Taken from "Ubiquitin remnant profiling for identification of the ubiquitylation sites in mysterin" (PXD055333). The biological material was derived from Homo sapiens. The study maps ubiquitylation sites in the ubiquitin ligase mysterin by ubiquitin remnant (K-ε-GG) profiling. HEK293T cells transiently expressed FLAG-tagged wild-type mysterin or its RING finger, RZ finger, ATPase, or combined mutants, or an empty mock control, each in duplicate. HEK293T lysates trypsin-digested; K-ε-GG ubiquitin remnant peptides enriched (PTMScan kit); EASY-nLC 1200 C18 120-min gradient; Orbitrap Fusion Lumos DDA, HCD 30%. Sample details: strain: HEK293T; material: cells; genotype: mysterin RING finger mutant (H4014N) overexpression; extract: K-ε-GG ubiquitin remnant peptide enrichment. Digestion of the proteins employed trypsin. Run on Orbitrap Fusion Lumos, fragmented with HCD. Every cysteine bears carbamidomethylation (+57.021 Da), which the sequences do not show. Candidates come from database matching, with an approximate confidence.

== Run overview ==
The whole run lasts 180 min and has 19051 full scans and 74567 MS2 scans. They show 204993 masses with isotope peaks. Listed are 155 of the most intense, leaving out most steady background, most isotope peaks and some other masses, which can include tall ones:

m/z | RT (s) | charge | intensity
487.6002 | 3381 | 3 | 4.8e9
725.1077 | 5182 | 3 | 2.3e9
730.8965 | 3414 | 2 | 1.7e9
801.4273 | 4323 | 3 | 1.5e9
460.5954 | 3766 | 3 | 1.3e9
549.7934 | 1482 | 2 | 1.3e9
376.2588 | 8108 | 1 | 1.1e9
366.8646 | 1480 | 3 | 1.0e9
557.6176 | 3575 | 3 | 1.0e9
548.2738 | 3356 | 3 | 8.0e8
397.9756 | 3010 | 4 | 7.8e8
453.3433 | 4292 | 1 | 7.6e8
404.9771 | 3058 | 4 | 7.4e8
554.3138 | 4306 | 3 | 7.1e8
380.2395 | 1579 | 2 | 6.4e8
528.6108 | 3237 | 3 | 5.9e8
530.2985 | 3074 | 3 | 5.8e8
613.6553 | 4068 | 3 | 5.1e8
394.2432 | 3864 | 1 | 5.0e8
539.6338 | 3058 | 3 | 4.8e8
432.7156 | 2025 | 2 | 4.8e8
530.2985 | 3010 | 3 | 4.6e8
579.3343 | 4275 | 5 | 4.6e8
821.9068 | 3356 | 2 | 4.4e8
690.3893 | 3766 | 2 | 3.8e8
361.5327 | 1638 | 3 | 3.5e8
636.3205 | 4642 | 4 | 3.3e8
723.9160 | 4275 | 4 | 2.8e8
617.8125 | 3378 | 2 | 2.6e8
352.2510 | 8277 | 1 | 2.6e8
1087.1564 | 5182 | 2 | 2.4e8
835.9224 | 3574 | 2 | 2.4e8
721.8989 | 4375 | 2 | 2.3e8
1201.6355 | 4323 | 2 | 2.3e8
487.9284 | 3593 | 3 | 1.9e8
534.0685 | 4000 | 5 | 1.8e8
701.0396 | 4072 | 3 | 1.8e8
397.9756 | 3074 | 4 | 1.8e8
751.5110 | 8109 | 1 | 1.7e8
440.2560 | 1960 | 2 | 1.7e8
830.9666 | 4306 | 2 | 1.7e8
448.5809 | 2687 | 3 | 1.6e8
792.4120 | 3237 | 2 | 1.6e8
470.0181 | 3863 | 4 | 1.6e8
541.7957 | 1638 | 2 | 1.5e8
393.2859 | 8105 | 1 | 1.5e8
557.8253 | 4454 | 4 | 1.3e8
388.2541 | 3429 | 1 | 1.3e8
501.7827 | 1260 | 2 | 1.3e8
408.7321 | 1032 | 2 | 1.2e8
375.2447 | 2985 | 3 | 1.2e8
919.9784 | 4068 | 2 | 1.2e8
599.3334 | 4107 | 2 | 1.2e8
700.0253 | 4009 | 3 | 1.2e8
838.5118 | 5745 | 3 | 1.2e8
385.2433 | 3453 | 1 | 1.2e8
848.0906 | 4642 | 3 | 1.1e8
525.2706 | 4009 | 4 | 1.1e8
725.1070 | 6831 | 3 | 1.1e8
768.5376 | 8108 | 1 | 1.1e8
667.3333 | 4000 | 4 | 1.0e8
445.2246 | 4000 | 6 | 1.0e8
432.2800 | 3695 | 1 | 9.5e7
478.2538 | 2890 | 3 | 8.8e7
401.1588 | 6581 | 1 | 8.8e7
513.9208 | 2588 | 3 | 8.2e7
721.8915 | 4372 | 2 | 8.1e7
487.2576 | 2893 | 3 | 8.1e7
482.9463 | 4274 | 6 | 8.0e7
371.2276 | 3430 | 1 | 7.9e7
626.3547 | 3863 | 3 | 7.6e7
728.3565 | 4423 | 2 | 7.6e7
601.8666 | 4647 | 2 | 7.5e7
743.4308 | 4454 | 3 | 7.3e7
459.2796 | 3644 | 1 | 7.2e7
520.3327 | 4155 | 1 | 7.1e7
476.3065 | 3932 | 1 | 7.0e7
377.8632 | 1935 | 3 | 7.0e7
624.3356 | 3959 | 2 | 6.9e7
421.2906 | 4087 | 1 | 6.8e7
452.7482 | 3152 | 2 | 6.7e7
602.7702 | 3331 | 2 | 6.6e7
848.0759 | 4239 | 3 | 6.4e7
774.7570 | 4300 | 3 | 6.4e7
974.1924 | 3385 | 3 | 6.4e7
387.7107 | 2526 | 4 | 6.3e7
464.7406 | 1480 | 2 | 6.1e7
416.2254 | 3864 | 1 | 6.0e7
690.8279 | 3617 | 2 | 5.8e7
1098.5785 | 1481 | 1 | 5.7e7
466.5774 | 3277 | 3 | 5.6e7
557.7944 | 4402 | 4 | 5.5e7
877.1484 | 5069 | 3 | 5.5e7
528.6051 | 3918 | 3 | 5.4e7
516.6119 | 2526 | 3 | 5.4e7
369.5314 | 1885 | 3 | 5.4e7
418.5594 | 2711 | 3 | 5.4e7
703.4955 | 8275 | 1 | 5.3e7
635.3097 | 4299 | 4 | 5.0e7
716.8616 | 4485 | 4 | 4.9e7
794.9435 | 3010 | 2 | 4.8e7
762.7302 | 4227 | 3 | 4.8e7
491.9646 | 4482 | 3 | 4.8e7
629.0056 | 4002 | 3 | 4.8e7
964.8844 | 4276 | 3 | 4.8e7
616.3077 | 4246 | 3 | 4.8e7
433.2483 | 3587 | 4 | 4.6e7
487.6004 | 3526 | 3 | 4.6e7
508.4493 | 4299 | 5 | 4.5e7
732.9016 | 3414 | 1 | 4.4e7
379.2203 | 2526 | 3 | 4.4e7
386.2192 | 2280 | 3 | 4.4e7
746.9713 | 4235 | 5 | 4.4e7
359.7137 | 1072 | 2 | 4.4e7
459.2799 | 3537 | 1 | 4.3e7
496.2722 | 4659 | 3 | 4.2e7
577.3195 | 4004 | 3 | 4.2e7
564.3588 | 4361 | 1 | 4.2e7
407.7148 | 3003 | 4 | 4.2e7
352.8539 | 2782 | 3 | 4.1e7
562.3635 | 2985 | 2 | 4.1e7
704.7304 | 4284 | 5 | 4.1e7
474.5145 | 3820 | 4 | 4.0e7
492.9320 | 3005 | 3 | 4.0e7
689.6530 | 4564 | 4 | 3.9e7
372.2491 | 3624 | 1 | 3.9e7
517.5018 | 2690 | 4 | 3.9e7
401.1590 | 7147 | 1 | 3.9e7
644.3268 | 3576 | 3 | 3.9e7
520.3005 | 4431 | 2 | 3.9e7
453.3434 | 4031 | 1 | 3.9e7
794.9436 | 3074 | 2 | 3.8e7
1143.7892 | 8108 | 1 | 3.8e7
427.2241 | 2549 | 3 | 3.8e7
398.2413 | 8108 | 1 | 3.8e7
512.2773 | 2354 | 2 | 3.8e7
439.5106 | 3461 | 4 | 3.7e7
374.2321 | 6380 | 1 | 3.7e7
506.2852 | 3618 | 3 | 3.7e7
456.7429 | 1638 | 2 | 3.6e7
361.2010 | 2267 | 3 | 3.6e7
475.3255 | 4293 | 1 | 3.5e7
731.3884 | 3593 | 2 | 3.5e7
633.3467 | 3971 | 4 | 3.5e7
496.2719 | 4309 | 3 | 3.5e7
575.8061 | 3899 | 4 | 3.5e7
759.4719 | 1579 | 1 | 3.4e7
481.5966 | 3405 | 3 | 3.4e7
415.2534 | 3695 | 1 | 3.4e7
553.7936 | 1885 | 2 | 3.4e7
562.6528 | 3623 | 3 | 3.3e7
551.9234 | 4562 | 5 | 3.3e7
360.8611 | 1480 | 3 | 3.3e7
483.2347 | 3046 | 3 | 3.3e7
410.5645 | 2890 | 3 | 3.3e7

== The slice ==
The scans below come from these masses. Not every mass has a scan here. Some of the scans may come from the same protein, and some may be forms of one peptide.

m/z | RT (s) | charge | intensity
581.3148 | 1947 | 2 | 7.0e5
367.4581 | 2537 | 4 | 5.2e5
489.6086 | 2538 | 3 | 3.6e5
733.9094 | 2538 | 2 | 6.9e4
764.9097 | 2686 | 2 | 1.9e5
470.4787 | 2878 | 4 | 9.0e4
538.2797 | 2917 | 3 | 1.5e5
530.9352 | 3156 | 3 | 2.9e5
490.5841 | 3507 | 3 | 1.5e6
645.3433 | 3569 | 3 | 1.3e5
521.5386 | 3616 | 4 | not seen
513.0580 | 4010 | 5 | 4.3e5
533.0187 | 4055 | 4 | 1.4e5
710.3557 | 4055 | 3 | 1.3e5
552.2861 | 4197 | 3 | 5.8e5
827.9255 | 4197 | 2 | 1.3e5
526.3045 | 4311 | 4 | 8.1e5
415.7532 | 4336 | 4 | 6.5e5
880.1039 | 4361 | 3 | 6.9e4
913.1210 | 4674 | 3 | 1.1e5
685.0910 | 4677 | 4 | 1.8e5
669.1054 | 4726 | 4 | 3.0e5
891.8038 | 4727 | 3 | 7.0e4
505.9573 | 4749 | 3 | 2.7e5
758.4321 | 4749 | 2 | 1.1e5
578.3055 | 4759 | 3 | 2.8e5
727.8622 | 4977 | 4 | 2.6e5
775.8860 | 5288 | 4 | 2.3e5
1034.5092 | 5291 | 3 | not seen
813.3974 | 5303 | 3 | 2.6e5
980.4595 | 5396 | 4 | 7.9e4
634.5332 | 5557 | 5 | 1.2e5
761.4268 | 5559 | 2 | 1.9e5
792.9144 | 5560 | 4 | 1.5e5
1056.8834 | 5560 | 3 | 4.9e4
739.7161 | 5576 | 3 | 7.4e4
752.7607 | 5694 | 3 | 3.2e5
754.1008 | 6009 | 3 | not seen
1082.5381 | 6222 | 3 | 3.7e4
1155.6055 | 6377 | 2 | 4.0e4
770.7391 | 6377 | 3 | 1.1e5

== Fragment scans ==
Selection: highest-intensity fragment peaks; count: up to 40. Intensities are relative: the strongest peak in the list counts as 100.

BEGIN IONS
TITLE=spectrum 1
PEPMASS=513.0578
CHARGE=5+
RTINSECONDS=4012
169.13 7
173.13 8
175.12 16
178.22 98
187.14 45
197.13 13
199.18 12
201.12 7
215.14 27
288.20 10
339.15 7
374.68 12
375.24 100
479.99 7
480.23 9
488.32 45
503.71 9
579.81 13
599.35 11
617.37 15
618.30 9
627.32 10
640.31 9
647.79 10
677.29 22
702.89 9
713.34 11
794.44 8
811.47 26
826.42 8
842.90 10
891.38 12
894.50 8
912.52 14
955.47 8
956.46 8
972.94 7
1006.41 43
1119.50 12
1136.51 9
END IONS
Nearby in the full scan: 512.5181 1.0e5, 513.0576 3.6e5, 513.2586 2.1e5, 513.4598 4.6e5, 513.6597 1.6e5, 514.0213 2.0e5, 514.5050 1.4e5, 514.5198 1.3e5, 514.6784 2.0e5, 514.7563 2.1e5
Sequence: FEREDVDDIK[GG]VHSPYEISIR
Est. probability: 99%
Annotation:
- int. IS-CO, 173.13
- y1, 175.12
- int. IS, 201.12
- y2, 288.20
- b5^2, 339.15
- y3, 375.24
- y4, 488.32
- b8^2, 503.71
- y5-H2O, 599.35
- y5, 617.37
- b5, 677.29
- b13^2, 842.90
- b7, 891.38
- b8, 1006.41
- b9, 1119.50

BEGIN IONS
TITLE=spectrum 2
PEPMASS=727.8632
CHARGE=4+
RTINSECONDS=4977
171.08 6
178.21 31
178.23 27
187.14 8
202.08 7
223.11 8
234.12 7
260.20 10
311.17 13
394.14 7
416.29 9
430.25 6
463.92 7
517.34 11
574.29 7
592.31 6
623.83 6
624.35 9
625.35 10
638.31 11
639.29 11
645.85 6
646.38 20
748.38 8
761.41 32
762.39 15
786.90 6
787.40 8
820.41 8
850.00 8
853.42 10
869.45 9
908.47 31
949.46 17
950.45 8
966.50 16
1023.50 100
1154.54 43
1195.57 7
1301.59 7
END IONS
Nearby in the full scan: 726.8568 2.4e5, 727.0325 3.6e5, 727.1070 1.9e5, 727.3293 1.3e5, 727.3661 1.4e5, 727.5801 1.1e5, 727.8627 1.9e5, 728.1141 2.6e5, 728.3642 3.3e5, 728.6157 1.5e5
Sequence: QAGVYHPNVK[GG]VVSNFMDFDETGVLK
Est. probability: 90%
Annotation:
- int. SN, 202.08
- y2, 260.20
- int. PNV, 311.17
- y5, 517.34
- b6-H2O, 638.31
- b6-NH3, 639.29
- y6, 646.38
- y7, 761.41
- y8, 908.47
- b9-NH3, 949.46
- y9, 1023.50
- y10, 1154.54

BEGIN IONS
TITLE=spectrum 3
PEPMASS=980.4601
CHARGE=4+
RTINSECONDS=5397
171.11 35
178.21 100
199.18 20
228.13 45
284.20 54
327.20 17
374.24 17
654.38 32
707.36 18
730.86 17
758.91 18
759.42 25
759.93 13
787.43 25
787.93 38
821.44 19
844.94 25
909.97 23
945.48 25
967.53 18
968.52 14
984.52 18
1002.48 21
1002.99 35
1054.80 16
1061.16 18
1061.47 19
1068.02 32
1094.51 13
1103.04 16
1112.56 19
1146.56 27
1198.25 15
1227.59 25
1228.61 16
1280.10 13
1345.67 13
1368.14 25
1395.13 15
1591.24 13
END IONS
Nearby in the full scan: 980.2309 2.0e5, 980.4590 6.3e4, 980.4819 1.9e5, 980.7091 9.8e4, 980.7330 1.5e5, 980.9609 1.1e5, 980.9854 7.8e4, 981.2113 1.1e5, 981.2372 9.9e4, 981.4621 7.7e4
Sequence: AVLIDEVCTMNDGPHSALYTMMK[GG]DQYANYVVQK
Est. probability: 90%
Annotation:
- b2, 171.11
- b3, 284.20
- int. VVQ, 327.20
- y3, 374.24
- y7, 821.44
- y8, 984.52
- b20^2, 1094.51
- y9, 1112.56
- y10, 1227.59
- b24-H2O^2, 1395.13

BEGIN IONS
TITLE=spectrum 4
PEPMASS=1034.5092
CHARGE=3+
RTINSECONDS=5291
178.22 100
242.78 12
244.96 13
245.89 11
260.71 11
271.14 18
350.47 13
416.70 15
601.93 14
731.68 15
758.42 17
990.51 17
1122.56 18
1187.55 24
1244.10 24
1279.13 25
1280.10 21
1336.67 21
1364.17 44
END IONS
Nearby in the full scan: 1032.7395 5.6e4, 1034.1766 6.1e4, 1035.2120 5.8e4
Sequence: MK[GG]GLALEAESELERQDEALDGVAAAVDR isolated at M+1
Est. probability: 55%
Could also be: anything else 45%
Annotation:
- y8, 758.42
- y21^2, 1122.56
- y24^2, 1279.13
- y26^2, 1364.17

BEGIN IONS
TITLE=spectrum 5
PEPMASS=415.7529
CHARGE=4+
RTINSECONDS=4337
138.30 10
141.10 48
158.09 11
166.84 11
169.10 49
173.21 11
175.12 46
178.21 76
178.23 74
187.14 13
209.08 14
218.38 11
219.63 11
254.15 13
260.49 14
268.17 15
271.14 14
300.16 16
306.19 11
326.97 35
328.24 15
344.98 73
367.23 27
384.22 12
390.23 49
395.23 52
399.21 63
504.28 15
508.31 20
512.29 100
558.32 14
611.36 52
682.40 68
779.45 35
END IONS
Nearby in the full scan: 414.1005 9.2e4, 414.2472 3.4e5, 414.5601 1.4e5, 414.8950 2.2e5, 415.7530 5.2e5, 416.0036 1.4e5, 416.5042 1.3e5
Sequence: EGILIK[GG]IPAVISHR
Est. probability: 99%
Annotation:
- int. PA-CO, 141.10
- y1-NH3, 158.09
- int. PA, 169.10
- y1, 175.12
- y7^3, 260.49
- int. PAV, 268.17
- b3, 300.16
- y5^2, 306.19
- y7^2, 390.23
- b4-H2O, 395.23
- y3, 399.21
- b5-H2O, 508.31
- y4, 512.29
- y5, 611.36
- y6, 682.40
- y7, 779.45

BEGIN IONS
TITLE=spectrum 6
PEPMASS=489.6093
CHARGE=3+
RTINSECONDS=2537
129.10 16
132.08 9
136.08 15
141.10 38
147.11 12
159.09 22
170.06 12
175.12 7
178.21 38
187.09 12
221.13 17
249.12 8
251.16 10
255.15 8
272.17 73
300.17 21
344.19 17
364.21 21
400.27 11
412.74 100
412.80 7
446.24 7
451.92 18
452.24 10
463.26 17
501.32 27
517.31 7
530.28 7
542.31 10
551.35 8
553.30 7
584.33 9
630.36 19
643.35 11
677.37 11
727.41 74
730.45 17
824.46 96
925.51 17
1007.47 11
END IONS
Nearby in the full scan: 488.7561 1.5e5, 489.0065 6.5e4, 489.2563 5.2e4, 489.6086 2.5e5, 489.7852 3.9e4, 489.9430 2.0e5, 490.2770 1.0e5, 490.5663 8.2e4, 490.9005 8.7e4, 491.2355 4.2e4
Sequence: LWK[GG]TPPETKPR
Est. probability: 99%
Annotation:
- W immonium, 159.09
- y1, 175.12
- y4^2, 251.16
- y2-NH3, 255.15
- y2, 272.17
- b2, 300.17
- int. K[GG]T, 344.19
- y6^2, 364.21
- y3, 400.27
- y7^2, 412.74
- y8^2, 463.26
- y4, 501.32
- int. WK[GG]T, 530.28
- b3, 542.31
- int. PPETK, 553.30
- y9^2, 584.33
- y5, 630.36
- b4, 643.35
- y10^2, 677.37
- y6, 727.41
- y7, 824.46
- y8, 925.51

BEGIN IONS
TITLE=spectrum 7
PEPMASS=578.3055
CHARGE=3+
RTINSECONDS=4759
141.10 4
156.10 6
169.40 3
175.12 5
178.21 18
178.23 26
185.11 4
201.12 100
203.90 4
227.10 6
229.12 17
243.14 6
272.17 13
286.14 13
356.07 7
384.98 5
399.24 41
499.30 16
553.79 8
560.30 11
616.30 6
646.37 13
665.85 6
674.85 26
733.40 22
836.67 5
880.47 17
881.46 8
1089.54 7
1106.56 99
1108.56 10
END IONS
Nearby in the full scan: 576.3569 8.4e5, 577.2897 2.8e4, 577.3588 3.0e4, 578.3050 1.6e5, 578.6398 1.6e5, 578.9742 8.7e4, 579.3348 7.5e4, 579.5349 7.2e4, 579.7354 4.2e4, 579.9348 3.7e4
Sequence: DIGVK[GG]PEFSFNIPR
Est. probability: 99%
Annotation:
- y1, 175.12
- a2, 201.12
- int. PE, 227.10
- b2, 229.12
- y2, 272.17
- b3, 286.14
- int. GVK[GG], 399.24
- y4, 499.30
- y9^2, 553.79
- y5, 646.37
- y10-H2O^2, 665.85
- y10^2, 674.85
- y6, 733.40
- y7, 880.47
- y9-NH3, 1089.54
- y9, 1106.56

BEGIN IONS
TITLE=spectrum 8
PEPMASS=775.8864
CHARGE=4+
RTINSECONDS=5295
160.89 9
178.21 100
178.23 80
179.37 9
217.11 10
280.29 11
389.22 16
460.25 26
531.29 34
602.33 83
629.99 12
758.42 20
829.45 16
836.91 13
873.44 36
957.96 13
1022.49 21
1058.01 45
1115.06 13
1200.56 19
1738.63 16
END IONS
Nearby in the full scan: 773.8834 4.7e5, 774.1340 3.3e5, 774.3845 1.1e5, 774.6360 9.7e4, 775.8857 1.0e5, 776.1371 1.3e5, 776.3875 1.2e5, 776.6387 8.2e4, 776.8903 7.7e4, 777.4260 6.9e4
Sequence: MK[GG]GLALEAESELERQDEALDGVAAAVDR
Est. probability: 90%
Annotation:
- y3, 389.22
- y4, 460.25
- y5, 531.29
- y6, 602.33
- y8, 758.42
- y9, 873.44
- b16^2, 957.96
- b17^2, 1022.49
- b18^2, 1058.01
- b21^2, 1200.56

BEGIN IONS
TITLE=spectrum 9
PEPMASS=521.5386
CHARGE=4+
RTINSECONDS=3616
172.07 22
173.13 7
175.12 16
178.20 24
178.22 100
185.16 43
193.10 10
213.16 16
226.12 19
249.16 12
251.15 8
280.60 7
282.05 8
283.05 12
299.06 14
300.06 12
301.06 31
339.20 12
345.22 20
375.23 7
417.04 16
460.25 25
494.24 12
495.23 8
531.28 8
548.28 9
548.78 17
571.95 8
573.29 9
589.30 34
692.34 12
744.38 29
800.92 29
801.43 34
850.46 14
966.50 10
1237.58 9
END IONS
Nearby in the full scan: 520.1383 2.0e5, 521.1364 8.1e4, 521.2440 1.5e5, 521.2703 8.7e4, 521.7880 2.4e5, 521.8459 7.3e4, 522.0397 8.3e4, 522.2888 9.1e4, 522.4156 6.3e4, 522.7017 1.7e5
Sequence: GNVLVLSQHK[GG]FASNVVEK
Est. probability: 75%
Could also be: GNVLVLSQHKFASNVVEK[GG] 15%
Annotation (best match):
- b2, 172.07
- y3, 375.23
- y11-NH3^2, 692.34
- y12^2, 744.38
- y13^2, 800.92
- y13^2 iso1, 801.43
- y14^2, 850.46

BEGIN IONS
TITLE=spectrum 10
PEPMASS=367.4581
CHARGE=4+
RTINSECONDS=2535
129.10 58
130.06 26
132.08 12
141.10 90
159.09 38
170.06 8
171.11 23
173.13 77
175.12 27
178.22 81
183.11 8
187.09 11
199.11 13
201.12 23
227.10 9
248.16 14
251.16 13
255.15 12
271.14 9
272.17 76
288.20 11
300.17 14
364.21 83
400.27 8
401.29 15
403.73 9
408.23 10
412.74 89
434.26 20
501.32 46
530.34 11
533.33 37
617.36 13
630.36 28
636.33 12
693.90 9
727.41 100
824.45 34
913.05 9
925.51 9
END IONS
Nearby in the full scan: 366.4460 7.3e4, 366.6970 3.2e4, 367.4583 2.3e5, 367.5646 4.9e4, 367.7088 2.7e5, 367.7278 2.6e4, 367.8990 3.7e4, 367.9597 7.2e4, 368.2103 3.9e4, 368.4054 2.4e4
Same neutral mass as scan 6, at another charge and at about the same time. The peaks in common include scan 6's y3, y4, y4^2, y5, y6, y6^2, y7^2 and y8.
Sequence: LWK[GG]TPPETKPR
Est. probability: 99%
Annotation:
- W immonium, 159.09
- int. TP-CO, 171.11
- y1, 175.12
- int. TP, 199.11
- int. PE, 227.10
- y4^2, 251.16
- y2-NH3, 255.15
- y2, 272.17
- b2, 300.17
- y6^2, 364.21
- y3, 400.27
- y7-H2O^2, 403.73
- y7^2, 412.74
- y4, 501.32
- y5, 630.36
- y6, 727.41
- y8, 925.51

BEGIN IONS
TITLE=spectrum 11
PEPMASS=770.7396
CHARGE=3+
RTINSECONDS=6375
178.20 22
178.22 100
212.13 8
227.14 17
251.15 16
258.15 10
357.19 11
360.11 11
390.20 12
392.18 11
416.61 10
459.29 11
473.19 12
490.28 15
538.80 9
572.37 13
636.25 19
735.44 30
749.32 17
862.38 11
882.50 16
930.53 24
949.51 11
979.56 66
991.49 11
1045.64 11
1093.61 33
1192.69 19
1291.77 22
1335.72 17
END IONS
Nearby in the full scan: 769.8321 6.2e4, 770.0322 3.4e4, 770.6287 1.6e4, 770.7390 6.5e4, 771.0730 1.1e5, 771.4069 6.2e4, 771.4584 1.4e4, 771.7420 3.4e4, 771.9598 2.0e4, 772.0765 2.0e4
Sequence: [Acetyl]-ALYDEDLLK[GG]NPFYLALQK
Est. probability: 99%
Annotation:
- b2, 227.14
- y2-NH3, 258.15
- int. K[GG]N, 357.19
- int. DED, 360.11
- b3, 390.20
- int. LYD, 392.18
- y4, 459.29
- int. DEDL, 473.19
- y8^2, 490.28
- y9-NH3^2, 538.80
- y5, 572.37
- y6, 735.44
- b7, 862.38
- y7, 882.50
- y8, 979.56
- y9, 1093.61
- y10, 1335.72

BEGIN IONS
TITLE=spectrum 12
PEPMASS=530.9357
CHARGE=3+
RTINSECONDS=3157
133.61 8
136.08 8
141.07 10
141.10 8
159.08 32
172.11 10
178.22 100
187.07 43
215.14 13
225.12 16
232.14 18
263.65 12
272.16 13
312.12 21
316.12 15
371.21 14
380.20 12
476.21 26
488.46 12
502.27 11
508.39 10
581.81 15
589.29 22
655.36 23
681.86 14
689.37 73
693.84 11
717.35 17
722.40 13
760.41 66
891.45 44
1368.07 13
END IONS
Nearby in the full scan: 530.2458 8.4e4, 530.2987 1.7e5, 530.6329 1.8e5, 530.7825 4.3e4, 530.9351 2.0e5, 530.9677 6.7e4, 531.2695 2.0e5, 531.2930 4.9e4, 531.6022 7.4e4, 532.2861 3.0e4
Sequence: GEELTGLMAGSQK[GG]R
Est. probability: 90%
Annotation:
- a2, 159.08
- b2, 187.07
- int. LTG, 272.16
- b3, 316.12
- y10^2, 581.81
- y5, 689.37
- y6, 760.41
- y7, 891.45

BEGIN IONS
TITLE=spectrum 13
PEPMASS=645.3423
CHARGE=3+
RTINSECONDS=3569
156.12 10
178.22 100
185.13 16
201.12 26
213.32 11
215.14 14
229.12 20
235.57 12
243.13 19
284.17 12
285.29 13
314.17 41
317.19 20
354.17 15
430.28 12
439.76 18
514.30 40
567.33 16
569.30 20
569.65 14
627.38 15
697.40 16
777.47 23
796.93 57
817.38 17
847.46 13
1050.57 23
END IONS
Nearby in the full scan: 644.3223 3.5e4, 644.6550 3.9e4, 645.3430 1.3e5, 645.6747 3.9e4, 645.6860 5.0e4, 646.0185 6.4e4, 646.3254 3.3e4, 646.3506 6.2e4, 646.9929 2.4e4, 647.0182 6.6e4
Sequence: LDIGNEK[GG]GDTPLHIAAR
Est. probability: 99%
Annotation:
- a2, 201.12
- b2, 229.12
- y5^2, 284.17
- y3, 317.19
- y4, 430.28
- y8^2, 439.76
- y5, 567.33
- y15^3, 569.30
- y7, 777.47
- y14^2, 796.93
- y10, 1050.57

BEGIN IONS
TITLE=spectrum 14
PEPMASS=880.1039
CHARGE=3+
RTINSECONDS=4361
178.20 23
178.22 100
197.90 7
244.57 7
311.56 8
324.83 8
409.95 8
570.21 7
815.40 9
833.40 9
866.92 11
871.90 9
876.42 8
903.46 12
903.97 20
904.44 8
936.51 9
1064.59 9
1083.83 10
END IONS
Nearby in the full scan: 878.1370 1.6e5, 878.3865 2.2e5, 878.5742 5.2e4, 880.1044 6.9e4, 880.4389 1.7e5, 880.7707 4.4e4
Sequence: EKEEFAVPENSSVQQFK[GG]EAISK
Est. probability: 55%
Could also be: anything else 45%
Annotation:
- b7-H2O, 815.40
- b7, 833.40
- y15^2, 903.46
- y7, 936.51
- y8, 1064.59

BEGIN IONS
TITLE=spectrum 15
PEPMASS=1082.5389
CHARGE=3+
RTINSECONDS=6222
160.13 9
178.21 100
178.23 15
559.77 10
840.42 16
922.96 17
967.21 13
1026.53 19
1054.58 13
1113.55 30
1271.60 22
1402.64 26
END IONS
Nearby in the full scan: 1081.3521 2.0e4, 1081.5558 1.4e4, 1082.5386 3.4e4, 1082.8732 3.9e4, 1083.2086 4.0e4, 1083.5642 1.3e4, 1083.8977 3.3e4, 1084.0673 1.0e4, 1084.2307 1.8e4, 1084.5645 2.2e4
Sequence: LK[GG]SENQVLGQYIENLMSASSVFQTTDTK
Est. probability: 60%
Could also be: anything else 40%
Annotation:
- y7, 840.42
- y10, 1113.55
- y12, 1271.60
- y13, 1402.64

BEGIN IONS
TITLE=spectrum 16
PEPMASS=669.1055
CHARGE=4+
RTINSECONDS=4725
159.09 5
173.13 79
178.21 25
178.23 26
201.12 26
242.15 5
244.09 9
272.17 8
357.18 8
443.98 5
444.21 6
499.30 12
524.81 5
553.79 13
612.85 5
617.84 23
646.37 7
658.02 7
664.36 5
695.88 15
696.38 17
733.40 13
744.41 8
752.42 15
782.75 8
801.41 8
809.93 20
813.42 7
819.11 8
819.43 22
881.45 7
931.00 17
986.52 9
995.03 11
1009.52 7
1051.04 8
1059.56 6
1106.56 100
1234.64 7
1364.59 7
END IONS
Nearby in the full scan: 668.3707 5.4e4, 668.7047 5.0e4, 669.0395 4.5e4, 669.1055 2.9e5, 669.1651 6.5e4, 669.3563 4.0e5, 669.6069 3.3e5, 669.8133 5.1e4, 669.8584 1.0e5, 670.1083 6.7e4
Relative to scan 7, this peptide measures about 940.50 Da heavier. Shared peaks include that scan's y2, y4, y5, y6, y9 and y9^2.
Sequence: SLQDLQQK[GG]DIGVKPEFSFNIPR
Est. probability: 99%
Annotation:
- a2, 173.13
- b2, 201.12
- int. LQ, 242.15
- int. QD, 244.09
- y2, 272.17
- int. LQD, 357.18
- b4, 444.21
- y4, 499.30
- y9^2, 553.79
- y10^2, 617.84
- y5, 646.37
- y12^2, 695.88
- y6, 733.40
- y13^2, 752.42
- b20^3, 801.41
- y14^2, 809.93
- b7, 813.42
- y15^2, 931.00
- y16-NH3^2, 986.52
- y16^2, 995.03
- y8, 1009.52
- y9, 1106.56
- y10, 1234.64

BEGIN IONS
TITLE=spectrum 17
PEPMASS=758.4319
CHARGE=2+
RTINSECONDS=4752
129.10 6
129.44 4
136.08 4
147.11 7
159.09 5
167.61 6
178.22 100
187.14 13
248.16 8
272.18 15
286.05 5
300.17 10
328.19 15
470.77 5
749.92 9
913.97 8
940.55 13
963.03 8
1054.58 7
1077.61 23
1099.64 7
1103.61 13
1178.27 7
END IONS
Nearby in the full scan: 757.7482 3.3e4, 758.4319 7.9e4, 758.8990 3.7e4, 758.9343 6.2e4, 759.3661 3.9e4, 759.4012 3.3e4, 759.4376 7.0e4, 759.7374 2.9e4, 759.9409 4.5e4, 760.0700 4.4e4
Sequence: WLLYHELVLTTK
Est. probability: 99%
Annotation:
- y1-H2O, 129.10
- Y immonium, 136.08
- y1, 147.11
- W immonium, 159.09
- y2, 248.16
- a2, 272.18
- b2, 300.17
- y8^2, 470.77
- prec-NH3^2, 749.92
- y8, 940.55
- b8, 1054.58
- y9, 1103.61

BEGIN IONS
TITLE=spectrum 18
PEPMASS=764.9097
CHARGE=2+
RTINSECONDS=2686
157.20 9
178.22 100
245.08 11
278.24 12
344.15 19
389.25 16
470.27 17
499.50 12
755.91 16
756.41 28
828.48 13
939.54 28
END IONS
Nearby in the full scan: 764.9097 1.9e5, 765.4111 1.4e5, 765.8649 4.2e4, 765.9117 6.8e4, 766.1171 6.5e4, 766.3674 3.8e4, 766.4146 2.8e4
Sequence: EDVFVHQTAIK[GG]K
Est. probability: 80%
Could also be: EDVFVHQTAIKK[GG] 5%
Annotation (best match):
- b2, 245.08
- b3, 344.15
- y2, 389.25
- y7^2, 470.27
- prec-H2O^2, 755.91
- prec-NH3^2, 756.41
- y7, 939.54

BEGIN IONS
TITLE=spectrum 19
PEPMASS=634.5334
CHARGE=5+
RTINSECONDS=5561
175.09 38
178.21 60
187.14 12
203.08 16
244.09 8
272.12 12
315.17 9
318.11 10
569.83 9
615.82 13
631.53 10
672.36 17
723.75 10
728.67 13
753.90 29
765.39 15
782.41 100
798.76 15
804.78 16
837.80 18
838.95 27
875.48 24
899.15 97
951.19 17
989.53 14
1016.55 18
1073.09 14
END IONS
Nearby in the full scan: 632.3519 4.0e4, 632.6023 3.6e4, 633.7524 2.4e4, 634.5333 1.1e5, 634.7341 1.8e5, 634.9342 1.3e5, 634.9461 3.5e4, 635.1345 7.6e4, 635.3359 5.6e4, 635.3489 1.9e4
Sequence: MADGVANVEHILK[GG]IGYLNDRVDELLEK
Est. probability: 90%
Annotation:
- a2, 175.09
- b2, 203.08
- int. ADG, 244.09
- int. DGV, 272.12
- b3, 318.11
- y10^2, 615.82
- y11^2, 672.36
- y12^2, 753.90
- y13^2, 782.41
- y14^2, 838.95
- y21^3, 875.48
- y22^3, 899.15
- y24^3, 951.19
- y25^3, 989.53
- y16^2, 1016.55
- y17^2, 1073.09

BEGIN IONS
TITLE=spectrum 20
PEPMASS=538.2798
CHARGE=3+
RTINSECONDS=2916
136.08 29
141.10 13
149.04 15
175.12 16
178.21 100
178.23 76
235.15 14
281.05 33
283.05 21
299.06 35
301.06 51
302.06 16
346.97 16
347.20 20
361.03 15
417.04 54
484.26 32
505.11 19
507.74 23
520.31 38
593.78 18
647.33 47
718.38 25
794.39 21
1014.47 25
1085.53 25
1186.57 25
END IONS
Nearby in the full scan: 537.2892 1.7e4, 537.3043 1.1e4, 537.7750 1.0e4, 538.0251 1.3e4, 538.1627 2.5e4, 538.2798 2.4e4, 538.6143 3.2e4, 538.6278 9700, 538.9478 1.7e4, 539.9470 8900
Sequence: K[GG]AITAGYFYHTAR
Est. probability: 99%
Annotation:
- Y immonium, 136.08
- y1, 175.12
- y3, 347.20
- y4, 484.26
- y8^2, 507.74
- y10^2, 593.78
- y5, 647.33
- y6, 794.39
- y8, 1014.47
- y9, 1085.53
- y10, 1186.57

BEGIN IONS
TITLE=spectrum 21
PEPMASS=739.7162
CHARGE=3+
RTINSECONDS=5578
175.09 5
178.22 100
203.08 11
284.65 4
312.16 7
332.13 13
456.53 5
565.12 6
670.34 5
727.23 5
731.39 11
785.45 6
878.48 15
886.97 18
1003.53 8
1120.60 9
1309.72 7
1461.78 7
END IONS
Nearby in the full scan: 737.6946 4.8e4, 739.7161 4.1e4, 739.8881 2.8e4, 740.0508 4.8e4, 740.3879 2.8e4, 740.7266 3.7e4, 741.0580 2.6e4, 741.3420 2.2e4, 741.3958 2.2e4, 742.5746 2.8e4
Sequence: MAELPVDPMLSK[GG]MILASEK
Est. probability: 85%
Could also be: MAELPVDPMLSKMILASEK[GG] 5%
Annotation (best match):
- a2, 175.09
- b2, 203.08
- int. PVD, 312.16
- b3, 332.13
- y12^2, 731.39
- y15^2, 886.97
- y9, 1120.60
- y12, 1461.78

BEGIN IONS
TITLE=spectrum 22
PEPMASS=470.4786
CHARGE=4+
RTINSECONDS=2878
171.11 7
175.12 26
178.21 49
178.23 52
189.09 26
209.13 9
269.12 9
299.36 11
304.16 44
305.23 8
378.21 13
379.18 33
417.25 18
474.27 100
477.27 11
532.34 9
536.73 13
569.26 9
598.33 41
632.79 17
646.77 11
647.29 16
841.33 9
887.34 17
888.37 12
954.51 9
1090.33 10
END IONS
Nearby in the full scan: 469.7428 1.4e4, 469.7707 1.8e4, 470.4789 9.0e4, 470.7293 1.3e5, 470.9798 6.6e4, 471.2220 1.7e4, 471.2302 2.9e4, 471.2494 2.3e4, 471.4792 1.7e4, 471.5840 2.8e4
Sequence: K[GG]YGTCPHGGYGLGLER
Est. probability: 90%
Annotation:
- y1, 175.12
- y3^2, 209.13
- y2, 304.16
- a2, 378.21
- y3, 417.25
- y4, 474.27
- b9^2, 536.73
- b11^2, 646.77

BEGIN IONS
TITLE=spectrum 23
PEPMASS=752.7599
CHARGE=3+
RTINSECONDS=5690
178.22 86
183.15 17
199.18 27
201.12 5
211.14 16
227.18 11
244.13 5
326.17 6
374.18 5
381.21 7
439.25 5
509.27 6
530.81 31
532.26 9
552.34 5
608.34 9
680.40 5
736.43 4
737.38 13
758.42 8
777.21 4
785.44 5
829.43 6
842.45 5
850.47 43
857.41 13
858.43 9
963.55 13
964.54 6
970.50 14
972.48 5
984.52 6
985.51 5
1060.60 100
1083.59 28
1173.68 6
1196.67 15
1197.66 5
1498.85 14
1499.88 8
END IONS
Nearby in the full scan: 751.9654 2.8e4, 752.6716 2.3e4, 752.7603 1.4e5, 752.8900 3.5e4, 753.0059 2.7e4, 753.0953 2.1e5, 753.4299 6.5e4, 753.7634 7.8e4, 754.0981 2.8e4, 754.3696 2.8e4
Sequence: LISAK[GG]MPEVIPILEVQFSK
Est. probability: 99%
Annotation:
- int. IP-CO, 183.15
- a2, 199.18
- int. IS, 201.12
- int. IP, 211.14
- b2, 227.18
- int. PEV, 326.17
- int. K[GG]M, 374.18
- y3, 381.21
- int. PEVI, 439.25
- y4, 509.27
- y9^2, 530.81
- int. SAK[GG]M, 532.26
- int. PILEV, 552.34
- y5, 608.34
- int. PILEVQ, 680.40
- y6, 737.38
- b6, 758.42
- y7, 850.47
- y8, 963.55
- b8, 984.52
- y9, 1060.60
- b9, 1083.59
- y10, 1173.68
- b10, 1196.67
- y13, 1498.85

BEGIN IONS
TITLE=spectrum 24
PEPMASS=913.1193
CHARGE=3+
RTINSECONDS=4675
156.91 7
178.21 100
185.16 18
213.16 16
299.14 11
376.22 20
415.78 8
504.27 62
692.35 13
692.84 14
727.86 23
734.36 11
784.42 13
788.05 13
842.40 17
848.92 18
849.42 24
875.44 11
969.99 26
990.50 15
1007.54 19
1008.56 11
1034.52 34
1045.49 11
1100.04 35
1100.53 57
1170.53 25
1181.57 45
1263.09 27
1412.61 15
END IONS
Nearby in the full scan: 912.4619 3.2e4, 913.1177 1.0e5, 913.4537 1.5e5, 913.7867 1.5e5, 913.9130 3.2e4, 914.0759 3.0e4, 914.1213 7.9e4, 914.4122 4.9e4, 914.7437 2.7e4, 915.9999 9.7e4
Sequence: VLYYMEK[GG]ELANFDPSRPGPPSGR
Est. probability: 90%
Annotation:
- a2, 185.16
- b2, 213.16
- b3, 376.22
- y10^2, 504.27
- y13^2, 692.35
- y14^2, 727.86
- y15^2, 784.42
- y20^3, 788.05
- y21^3, 842.40
- y16^2, 848.92
- y16^2 iso1, 849.42
- y17^2, 969.99
- y10-NH3, 990.50
- y10, 1007.54
- y18^2, 1034.52
- y19^2, 1100.04
- y19^2 iso1, 1100.53
- b8, 1170.53
- y20^2, 1181.57
- y21^2, 1263.09

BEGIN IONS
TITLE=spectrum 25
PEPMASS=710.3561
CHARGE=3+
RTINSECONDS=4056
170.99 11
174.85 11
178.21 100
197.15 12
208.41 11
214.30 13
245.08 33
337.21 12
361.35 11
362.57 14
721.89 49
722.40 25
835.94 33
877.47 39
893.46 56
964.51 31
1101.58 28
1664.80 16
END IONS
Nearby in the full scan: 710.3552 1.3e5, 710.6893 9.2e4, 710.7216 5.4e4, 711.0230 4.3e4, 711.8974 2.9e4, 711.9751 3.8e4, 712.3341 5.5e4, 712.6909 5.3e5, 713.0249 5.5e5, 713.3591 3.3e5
Sequence: EDVDDIK[GG]VHSPYEISIR
Est. probability: 90%
Annotation:
- b2, 245.08
- y11^2, 721.89
- y13^2, 835.94
- y7, 877.47
- y14^2, 893.46
- y8, 964.51
- y9, 1101.58

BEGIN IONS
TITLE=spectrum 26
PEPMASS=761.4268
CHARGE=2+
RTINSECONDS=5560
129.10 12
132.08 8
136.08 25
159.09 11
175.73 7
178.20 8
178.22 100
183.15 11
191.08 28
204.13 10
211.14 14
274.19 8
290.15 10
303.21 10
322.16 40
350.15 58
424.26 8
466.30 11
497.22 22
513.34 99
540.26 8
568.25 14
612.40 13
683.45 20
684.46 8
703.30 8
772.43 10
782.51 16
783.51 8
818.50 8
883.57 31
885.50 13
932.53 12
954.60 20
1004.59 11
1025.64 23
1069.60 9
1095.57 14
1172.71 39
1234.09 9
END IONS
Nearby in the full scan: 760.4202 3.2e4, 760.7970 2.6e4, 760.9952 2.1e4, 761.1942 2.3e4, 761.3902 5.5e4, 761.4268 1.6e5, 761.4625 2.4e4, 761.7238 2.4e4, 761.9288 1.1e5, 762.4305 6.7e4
Sequence: YWFAATVAVPLVGK
Est. probability: 99%
Annotation:
- y1-H2O, 129.10
- Y immonium, 136.08
- W immonium, 159.09
- int. PL-CO, 183.15
- y2, 204.13
- int. PL, 211.14
- int. FAA, 290.15
- y3, 303.21
- a2, 322.16
- b2, 350.15
- b3, 497.22
- y5, 513.34
- a4, 540.26
- b4, 568.25
- y6, 612.40
- y7, 683.45
- y8, 782.51
- y9, 883.57
- y10, 954.60
- y11, 1025.64
- y12, 1172.71

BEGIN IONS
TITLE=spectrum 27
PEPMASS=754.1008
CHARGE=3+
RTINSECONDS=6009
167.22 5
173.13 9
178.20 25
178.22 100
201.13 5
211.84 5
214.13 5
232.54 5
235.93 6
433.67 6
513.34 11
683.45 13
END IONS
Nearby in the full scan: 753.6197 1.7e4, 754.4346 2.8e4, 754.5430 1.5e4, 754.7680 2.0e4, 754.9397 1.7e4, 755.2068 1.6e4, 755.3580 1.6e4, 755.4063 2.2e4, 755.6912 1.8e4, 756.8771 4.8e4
Sequence: SIPAITRYWFAATVAVPLVGK
Est. probability: 60%
Could also be: anything else 40%
Annotation:
- a2, 173.13
- b2, 201.13
- y5, 513.34
- y7, 683.45

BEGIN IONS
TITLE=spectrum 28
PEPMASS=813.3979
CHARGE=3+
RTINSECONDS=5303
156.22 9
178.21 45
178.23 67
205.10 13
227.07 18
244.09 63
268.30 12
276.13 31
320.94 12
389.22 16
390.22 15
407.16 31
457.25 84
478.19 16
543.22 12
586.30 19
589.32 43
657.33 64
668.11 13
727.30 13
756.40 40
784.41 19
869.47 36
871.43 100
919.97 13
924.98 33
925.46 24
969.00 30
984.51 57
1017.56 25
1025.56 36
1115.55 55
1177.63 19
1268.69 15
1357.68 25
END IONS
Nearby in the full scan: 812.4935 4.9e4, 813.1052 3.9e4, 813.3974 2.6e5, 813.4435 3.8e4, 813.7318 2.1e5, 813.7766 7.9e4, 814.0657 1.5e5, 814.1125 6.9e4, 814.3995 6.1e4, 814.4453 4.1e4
Sequence: DQYANYVVQK[GG]MIDVAEPGQR
Est. probability: 99%
Annotation:
- b2-NH3, 227.07
- b2, 244.09
- b3, 407.16
- y4, 457.25
- b4, 478.19
- y5, 586.30
- y6, 657.33
- y7, 756.40
- y13-NH3^2, 784.41
- y8, 871.43
- y9, 984.51
- y10, 1115.55
- y11, 1357.68

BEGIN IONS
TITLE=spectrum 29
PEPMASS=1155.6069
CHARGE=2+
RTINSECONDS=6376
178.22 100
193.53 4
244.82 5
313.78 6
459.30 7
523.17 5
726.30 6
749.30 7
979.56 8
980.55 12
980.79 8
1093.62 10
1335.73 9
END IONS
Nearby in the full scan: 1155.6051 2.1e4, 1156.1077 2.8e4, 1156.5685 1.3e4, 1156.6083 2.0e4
Same neutral mass as scan 11, in a different charge state and at about the same time. The peaks in common include scan 11's y4, y8, y9 and y10.
Sequence: [Acetyl]-ALYDEDLLK[GG]NPFYLALQK
Est. probability: 90%
Annotation:
- y4, 459.30
- int. YDED, 523.17
- b6, 749.30
- y8, 979.56
- y9, 1093.62
- y10, 1335.73

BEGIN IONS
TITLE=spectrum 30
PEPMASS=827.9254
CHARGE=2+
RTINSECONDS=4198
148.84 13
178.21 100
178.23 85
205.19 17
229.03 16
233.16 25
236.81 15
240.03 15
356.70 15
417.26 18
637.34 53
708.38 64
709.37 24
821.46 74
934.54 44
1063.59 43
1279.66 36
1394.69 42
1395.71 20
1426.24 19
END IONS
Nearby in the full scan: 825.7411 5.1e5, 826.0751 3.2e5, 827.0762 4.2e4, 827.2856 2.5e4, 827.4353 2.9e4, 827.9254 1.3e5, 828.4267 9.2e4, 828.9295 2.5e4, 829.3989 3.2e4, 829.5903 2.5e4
Sequence: IFDSEEILAGYK[GG]R
Est. probability: 99%
Annotation:
- a2, 233.16
- y2, 417.26
- y4, 637.34
- y5, 708.38
- y6, 821.46
- y7, 934.54
- y8, 1063.59
- y10, 1279.66
- y11, 1394.69

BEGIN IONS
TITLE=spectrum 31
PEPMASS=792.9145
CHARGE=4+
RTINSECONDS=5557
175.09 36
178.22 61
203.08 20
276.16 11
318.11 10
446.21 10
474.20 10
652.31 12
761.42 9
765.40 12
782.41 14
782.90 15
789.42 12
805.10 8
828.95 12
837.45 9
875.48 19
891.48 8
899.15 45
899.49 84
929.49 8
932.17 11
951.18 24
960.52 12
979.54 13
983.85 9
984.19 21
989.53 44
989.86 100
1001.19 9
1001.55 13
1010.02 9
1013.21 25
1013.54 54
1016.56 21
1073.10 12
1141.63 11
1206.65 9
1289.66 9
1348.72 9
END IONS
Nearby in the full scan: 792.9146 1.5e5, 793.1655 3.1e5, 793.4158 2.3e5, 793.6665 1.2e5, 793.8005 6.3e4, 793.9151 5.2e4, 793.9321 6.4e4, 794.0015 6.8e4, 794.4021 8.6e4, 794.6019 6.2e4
Same neutral mass as scan 19, at another charge and at about the same time. Recurring here: scan 19's b3, y13^2, y16^2, y17^2, y21^3, y22^3, y24^3 and y25^3.
Sequence: MADGVANVEHILK[GG]IGYLNDRVDELLEK
Est. probability: 98%
Annotation:
- a2, 175.09
- b2, 203.08
- y2, 276.16
- b3, 318.11
- a5, 446.21
- b5, 474.20
- y18^3, 761.42
- y13^2, 782.41
- y13^2 iso1, 782.90
- y20^3, 837.45
- y21^3, 875.48
- y22^3, 899.15
- y22^3 iso1, 899.49
- y23^3, 932.17
- y24^3, 951.18
- y25^3, 989.53
- y25^3 iso1, 989.86
- y8, 1001.55
- y26^3, 1013.21
- y26^3 iso1, 1013.54
- y16^2, 1016.56
- y17^2, 1073.10
- y18^2, 1141.63

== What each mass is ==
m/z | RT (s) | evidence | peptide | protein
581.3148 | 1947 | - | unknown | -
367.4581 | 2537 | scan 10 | LWK[GG]TPPETKPR | SNAP47
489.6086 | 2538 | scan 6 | LWK[GG]TPPETKPR | SNAP47
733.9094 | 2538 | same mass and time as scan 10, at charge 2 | LWK[GG]TPPETKPR | SNAP47
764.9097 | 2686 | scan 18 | EDVFVHQTAIK[GG]K (site uncertain) | YBX1 (or a close relative)
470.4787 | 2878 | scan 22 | K[GG]YGTCPHGGYGLGLER | NARS1
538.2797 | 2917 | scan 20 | K[GG]AITAGYFYHTAR | DHX16
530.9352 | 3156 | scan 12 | GEELTGLMAGSQK[GG]R | SNAP47
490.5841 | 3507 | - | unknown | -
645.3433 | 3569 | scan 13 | LDIGNEK[GG]GDTPLHIAAR | ANKRD27
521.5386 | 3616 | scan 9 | GNVLVLSQHK[GG]FASNVVEK (site uncertain) | PUM1
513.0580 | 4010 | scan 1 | FEREDVDDIK[GG]VHSPYEISIR | SNAP47
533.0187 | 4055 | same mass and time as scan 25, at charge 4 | EDVDDIK[GG]VHSPYEISIR | SNAP47
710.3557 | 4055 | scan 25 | EDVDDIK[GG]VHSPYEISIR | SNAP47
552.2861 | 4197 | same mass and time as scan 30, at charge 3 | IFDSEEILAGYK[GG]R | NARS1
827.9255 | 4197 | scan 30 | IFDSEEILAGYK[GG]R | NARS1
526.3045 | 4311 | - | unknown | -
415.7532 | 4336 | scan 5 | EGILIK[GG]IPAVISHR | SNAP47
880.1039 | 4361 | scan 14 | EKEEFAVPENSSVQQFK[GG]EAISK (uncertain) | UBQLN2, if the peptide is right
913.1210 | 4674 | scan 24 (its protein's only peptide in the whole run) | VLYYMEK[GG]ELANFDPSRPGPPSGR | LSR (rests on one peptide)
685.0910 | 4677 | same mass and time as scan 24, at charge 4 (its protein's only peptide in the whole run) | VLYYMEK[GG]ELANFDPSRPGPPSGR | LSR (rests on one peptide)
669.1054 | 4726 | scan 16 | SLQDLQQK[GG]DIGVKPEFSFNIPR | ANKRD27
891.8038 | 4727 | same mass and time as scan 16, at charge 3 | SLQDLQQK[GG]DIGVKPEFSFNIPR | ANKRD27
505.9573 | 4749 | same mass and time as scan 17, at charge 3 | WLLYHELVLTTK | DHX16
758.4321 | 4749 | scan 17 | WLLYHELVLTTK | DHX16
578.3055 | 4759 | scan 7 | DIGVK[GG]PEFSFNIPR | ANKRD27
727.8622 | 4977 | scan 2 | QAGVYHPNVK[GG]VVSNFMDFDETGVLK | NT5C3A
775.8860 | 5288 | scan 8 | MK[GG]GLALEAESELERQDEALDGVAAAVDR | SNAP47
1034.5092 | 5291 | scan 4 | MK[GG]GLALEAESELERQDEALDGVAAAVDR isolated at M+1 (uncertain) | SNAP47, if the peptide is right
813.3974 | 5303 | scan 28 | DQYANYVVQK[GG]MIDVAEPGQR | PUM1
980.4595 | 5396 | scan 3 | AVLIDEVCTMNDGPHSALYTMMK[GG]DQYANYVVQK | PUM1
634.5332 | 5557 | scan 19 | MADGVANVEHILK[GG]IGYLNDRVDELLEK | NT5C3A
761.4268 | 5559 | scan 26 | YWFAATVAVPLVGK | DERL1
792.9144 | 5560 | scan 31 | MADGVANVEHILK[GG]IGYLNDRVDELLEK | NT5C3A
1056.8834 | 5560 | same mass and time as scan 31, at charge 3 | MADGVANVEHILK[GG]IGYLNDRVDELLEK | NT5C3A
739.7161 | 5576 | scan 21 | MAELPVDPMLSK[GG]MILASEK (site uncertain) | DHX16
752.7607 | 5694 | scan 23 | LISAK[GG]MPEVIPILEVQFSK | SNAP47
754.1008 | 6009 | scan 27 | SIPAITRYWFAATVAVPLVGK (uncertain) | DERL1, if the peptide is right
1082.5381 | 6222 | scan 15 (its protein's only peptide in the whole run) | LK[GG]SENQVLGQYIENLMSASSVFQTTDTK (uncertain) | SCOC, if the peptide is right (rests on one peptide)
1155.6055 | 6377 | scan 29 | [Acetyl]-ALYDEDLLK[GG]NPFYLALQK | ANKRD27
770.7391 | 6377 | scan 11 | [Acetyl]-ALYDEDLLK[GG]NPFYLALQK | ANKRD27

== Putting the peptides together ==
- Scans 1, 5, 6, 8, 10, 12, 23 and 25: 7 peptides of Synaptosomal-associated protein 47 (SNAP47, Q5SQN1). These scans cover residues 164-177, 228-238, 252-265, 295-314, 327-345 and 421-448 of its 464 residues. Scan 4 may belong here too.
- Scans 2, 19 and 31: 2 peptides of Cytosolic 5'-nucleotidase 3A (NT5C3A, Q9H0P0). These scans cover residues 216-240 and 284-310 of its 336 residues.
- Scans 3, 9 and 28: 3 peptides of Pumilio homolog 1 (PUM1, Q14671). These scans cover residues 1067-1084 and 1095-1137 of its 1186 residues.
- Scans 7, 11, 13, 16 and 29: 4 peptides of Ankyrin repeat domain-containing protein 27 (ANKRD27, Q96NW4). These scans cover residues 2-19, 245-266 and 558-574 of its 1050 residues.
- Scans 17, 20 and 21: 3 peptides of Pre-mRNA-splicing factor ATP-dependent RNA helicase DHX16 (DHX16, O60231). These scans cover residues 815-833, 941-953 and 983-994 of its 1041 residues.
- Scans 22 and 30: 2 peptides of Asparagine--tRNA ligase, cytoplasmic (NARS1, O43776). These scans cover residues 479-491 and 507-522 of its 548 residues.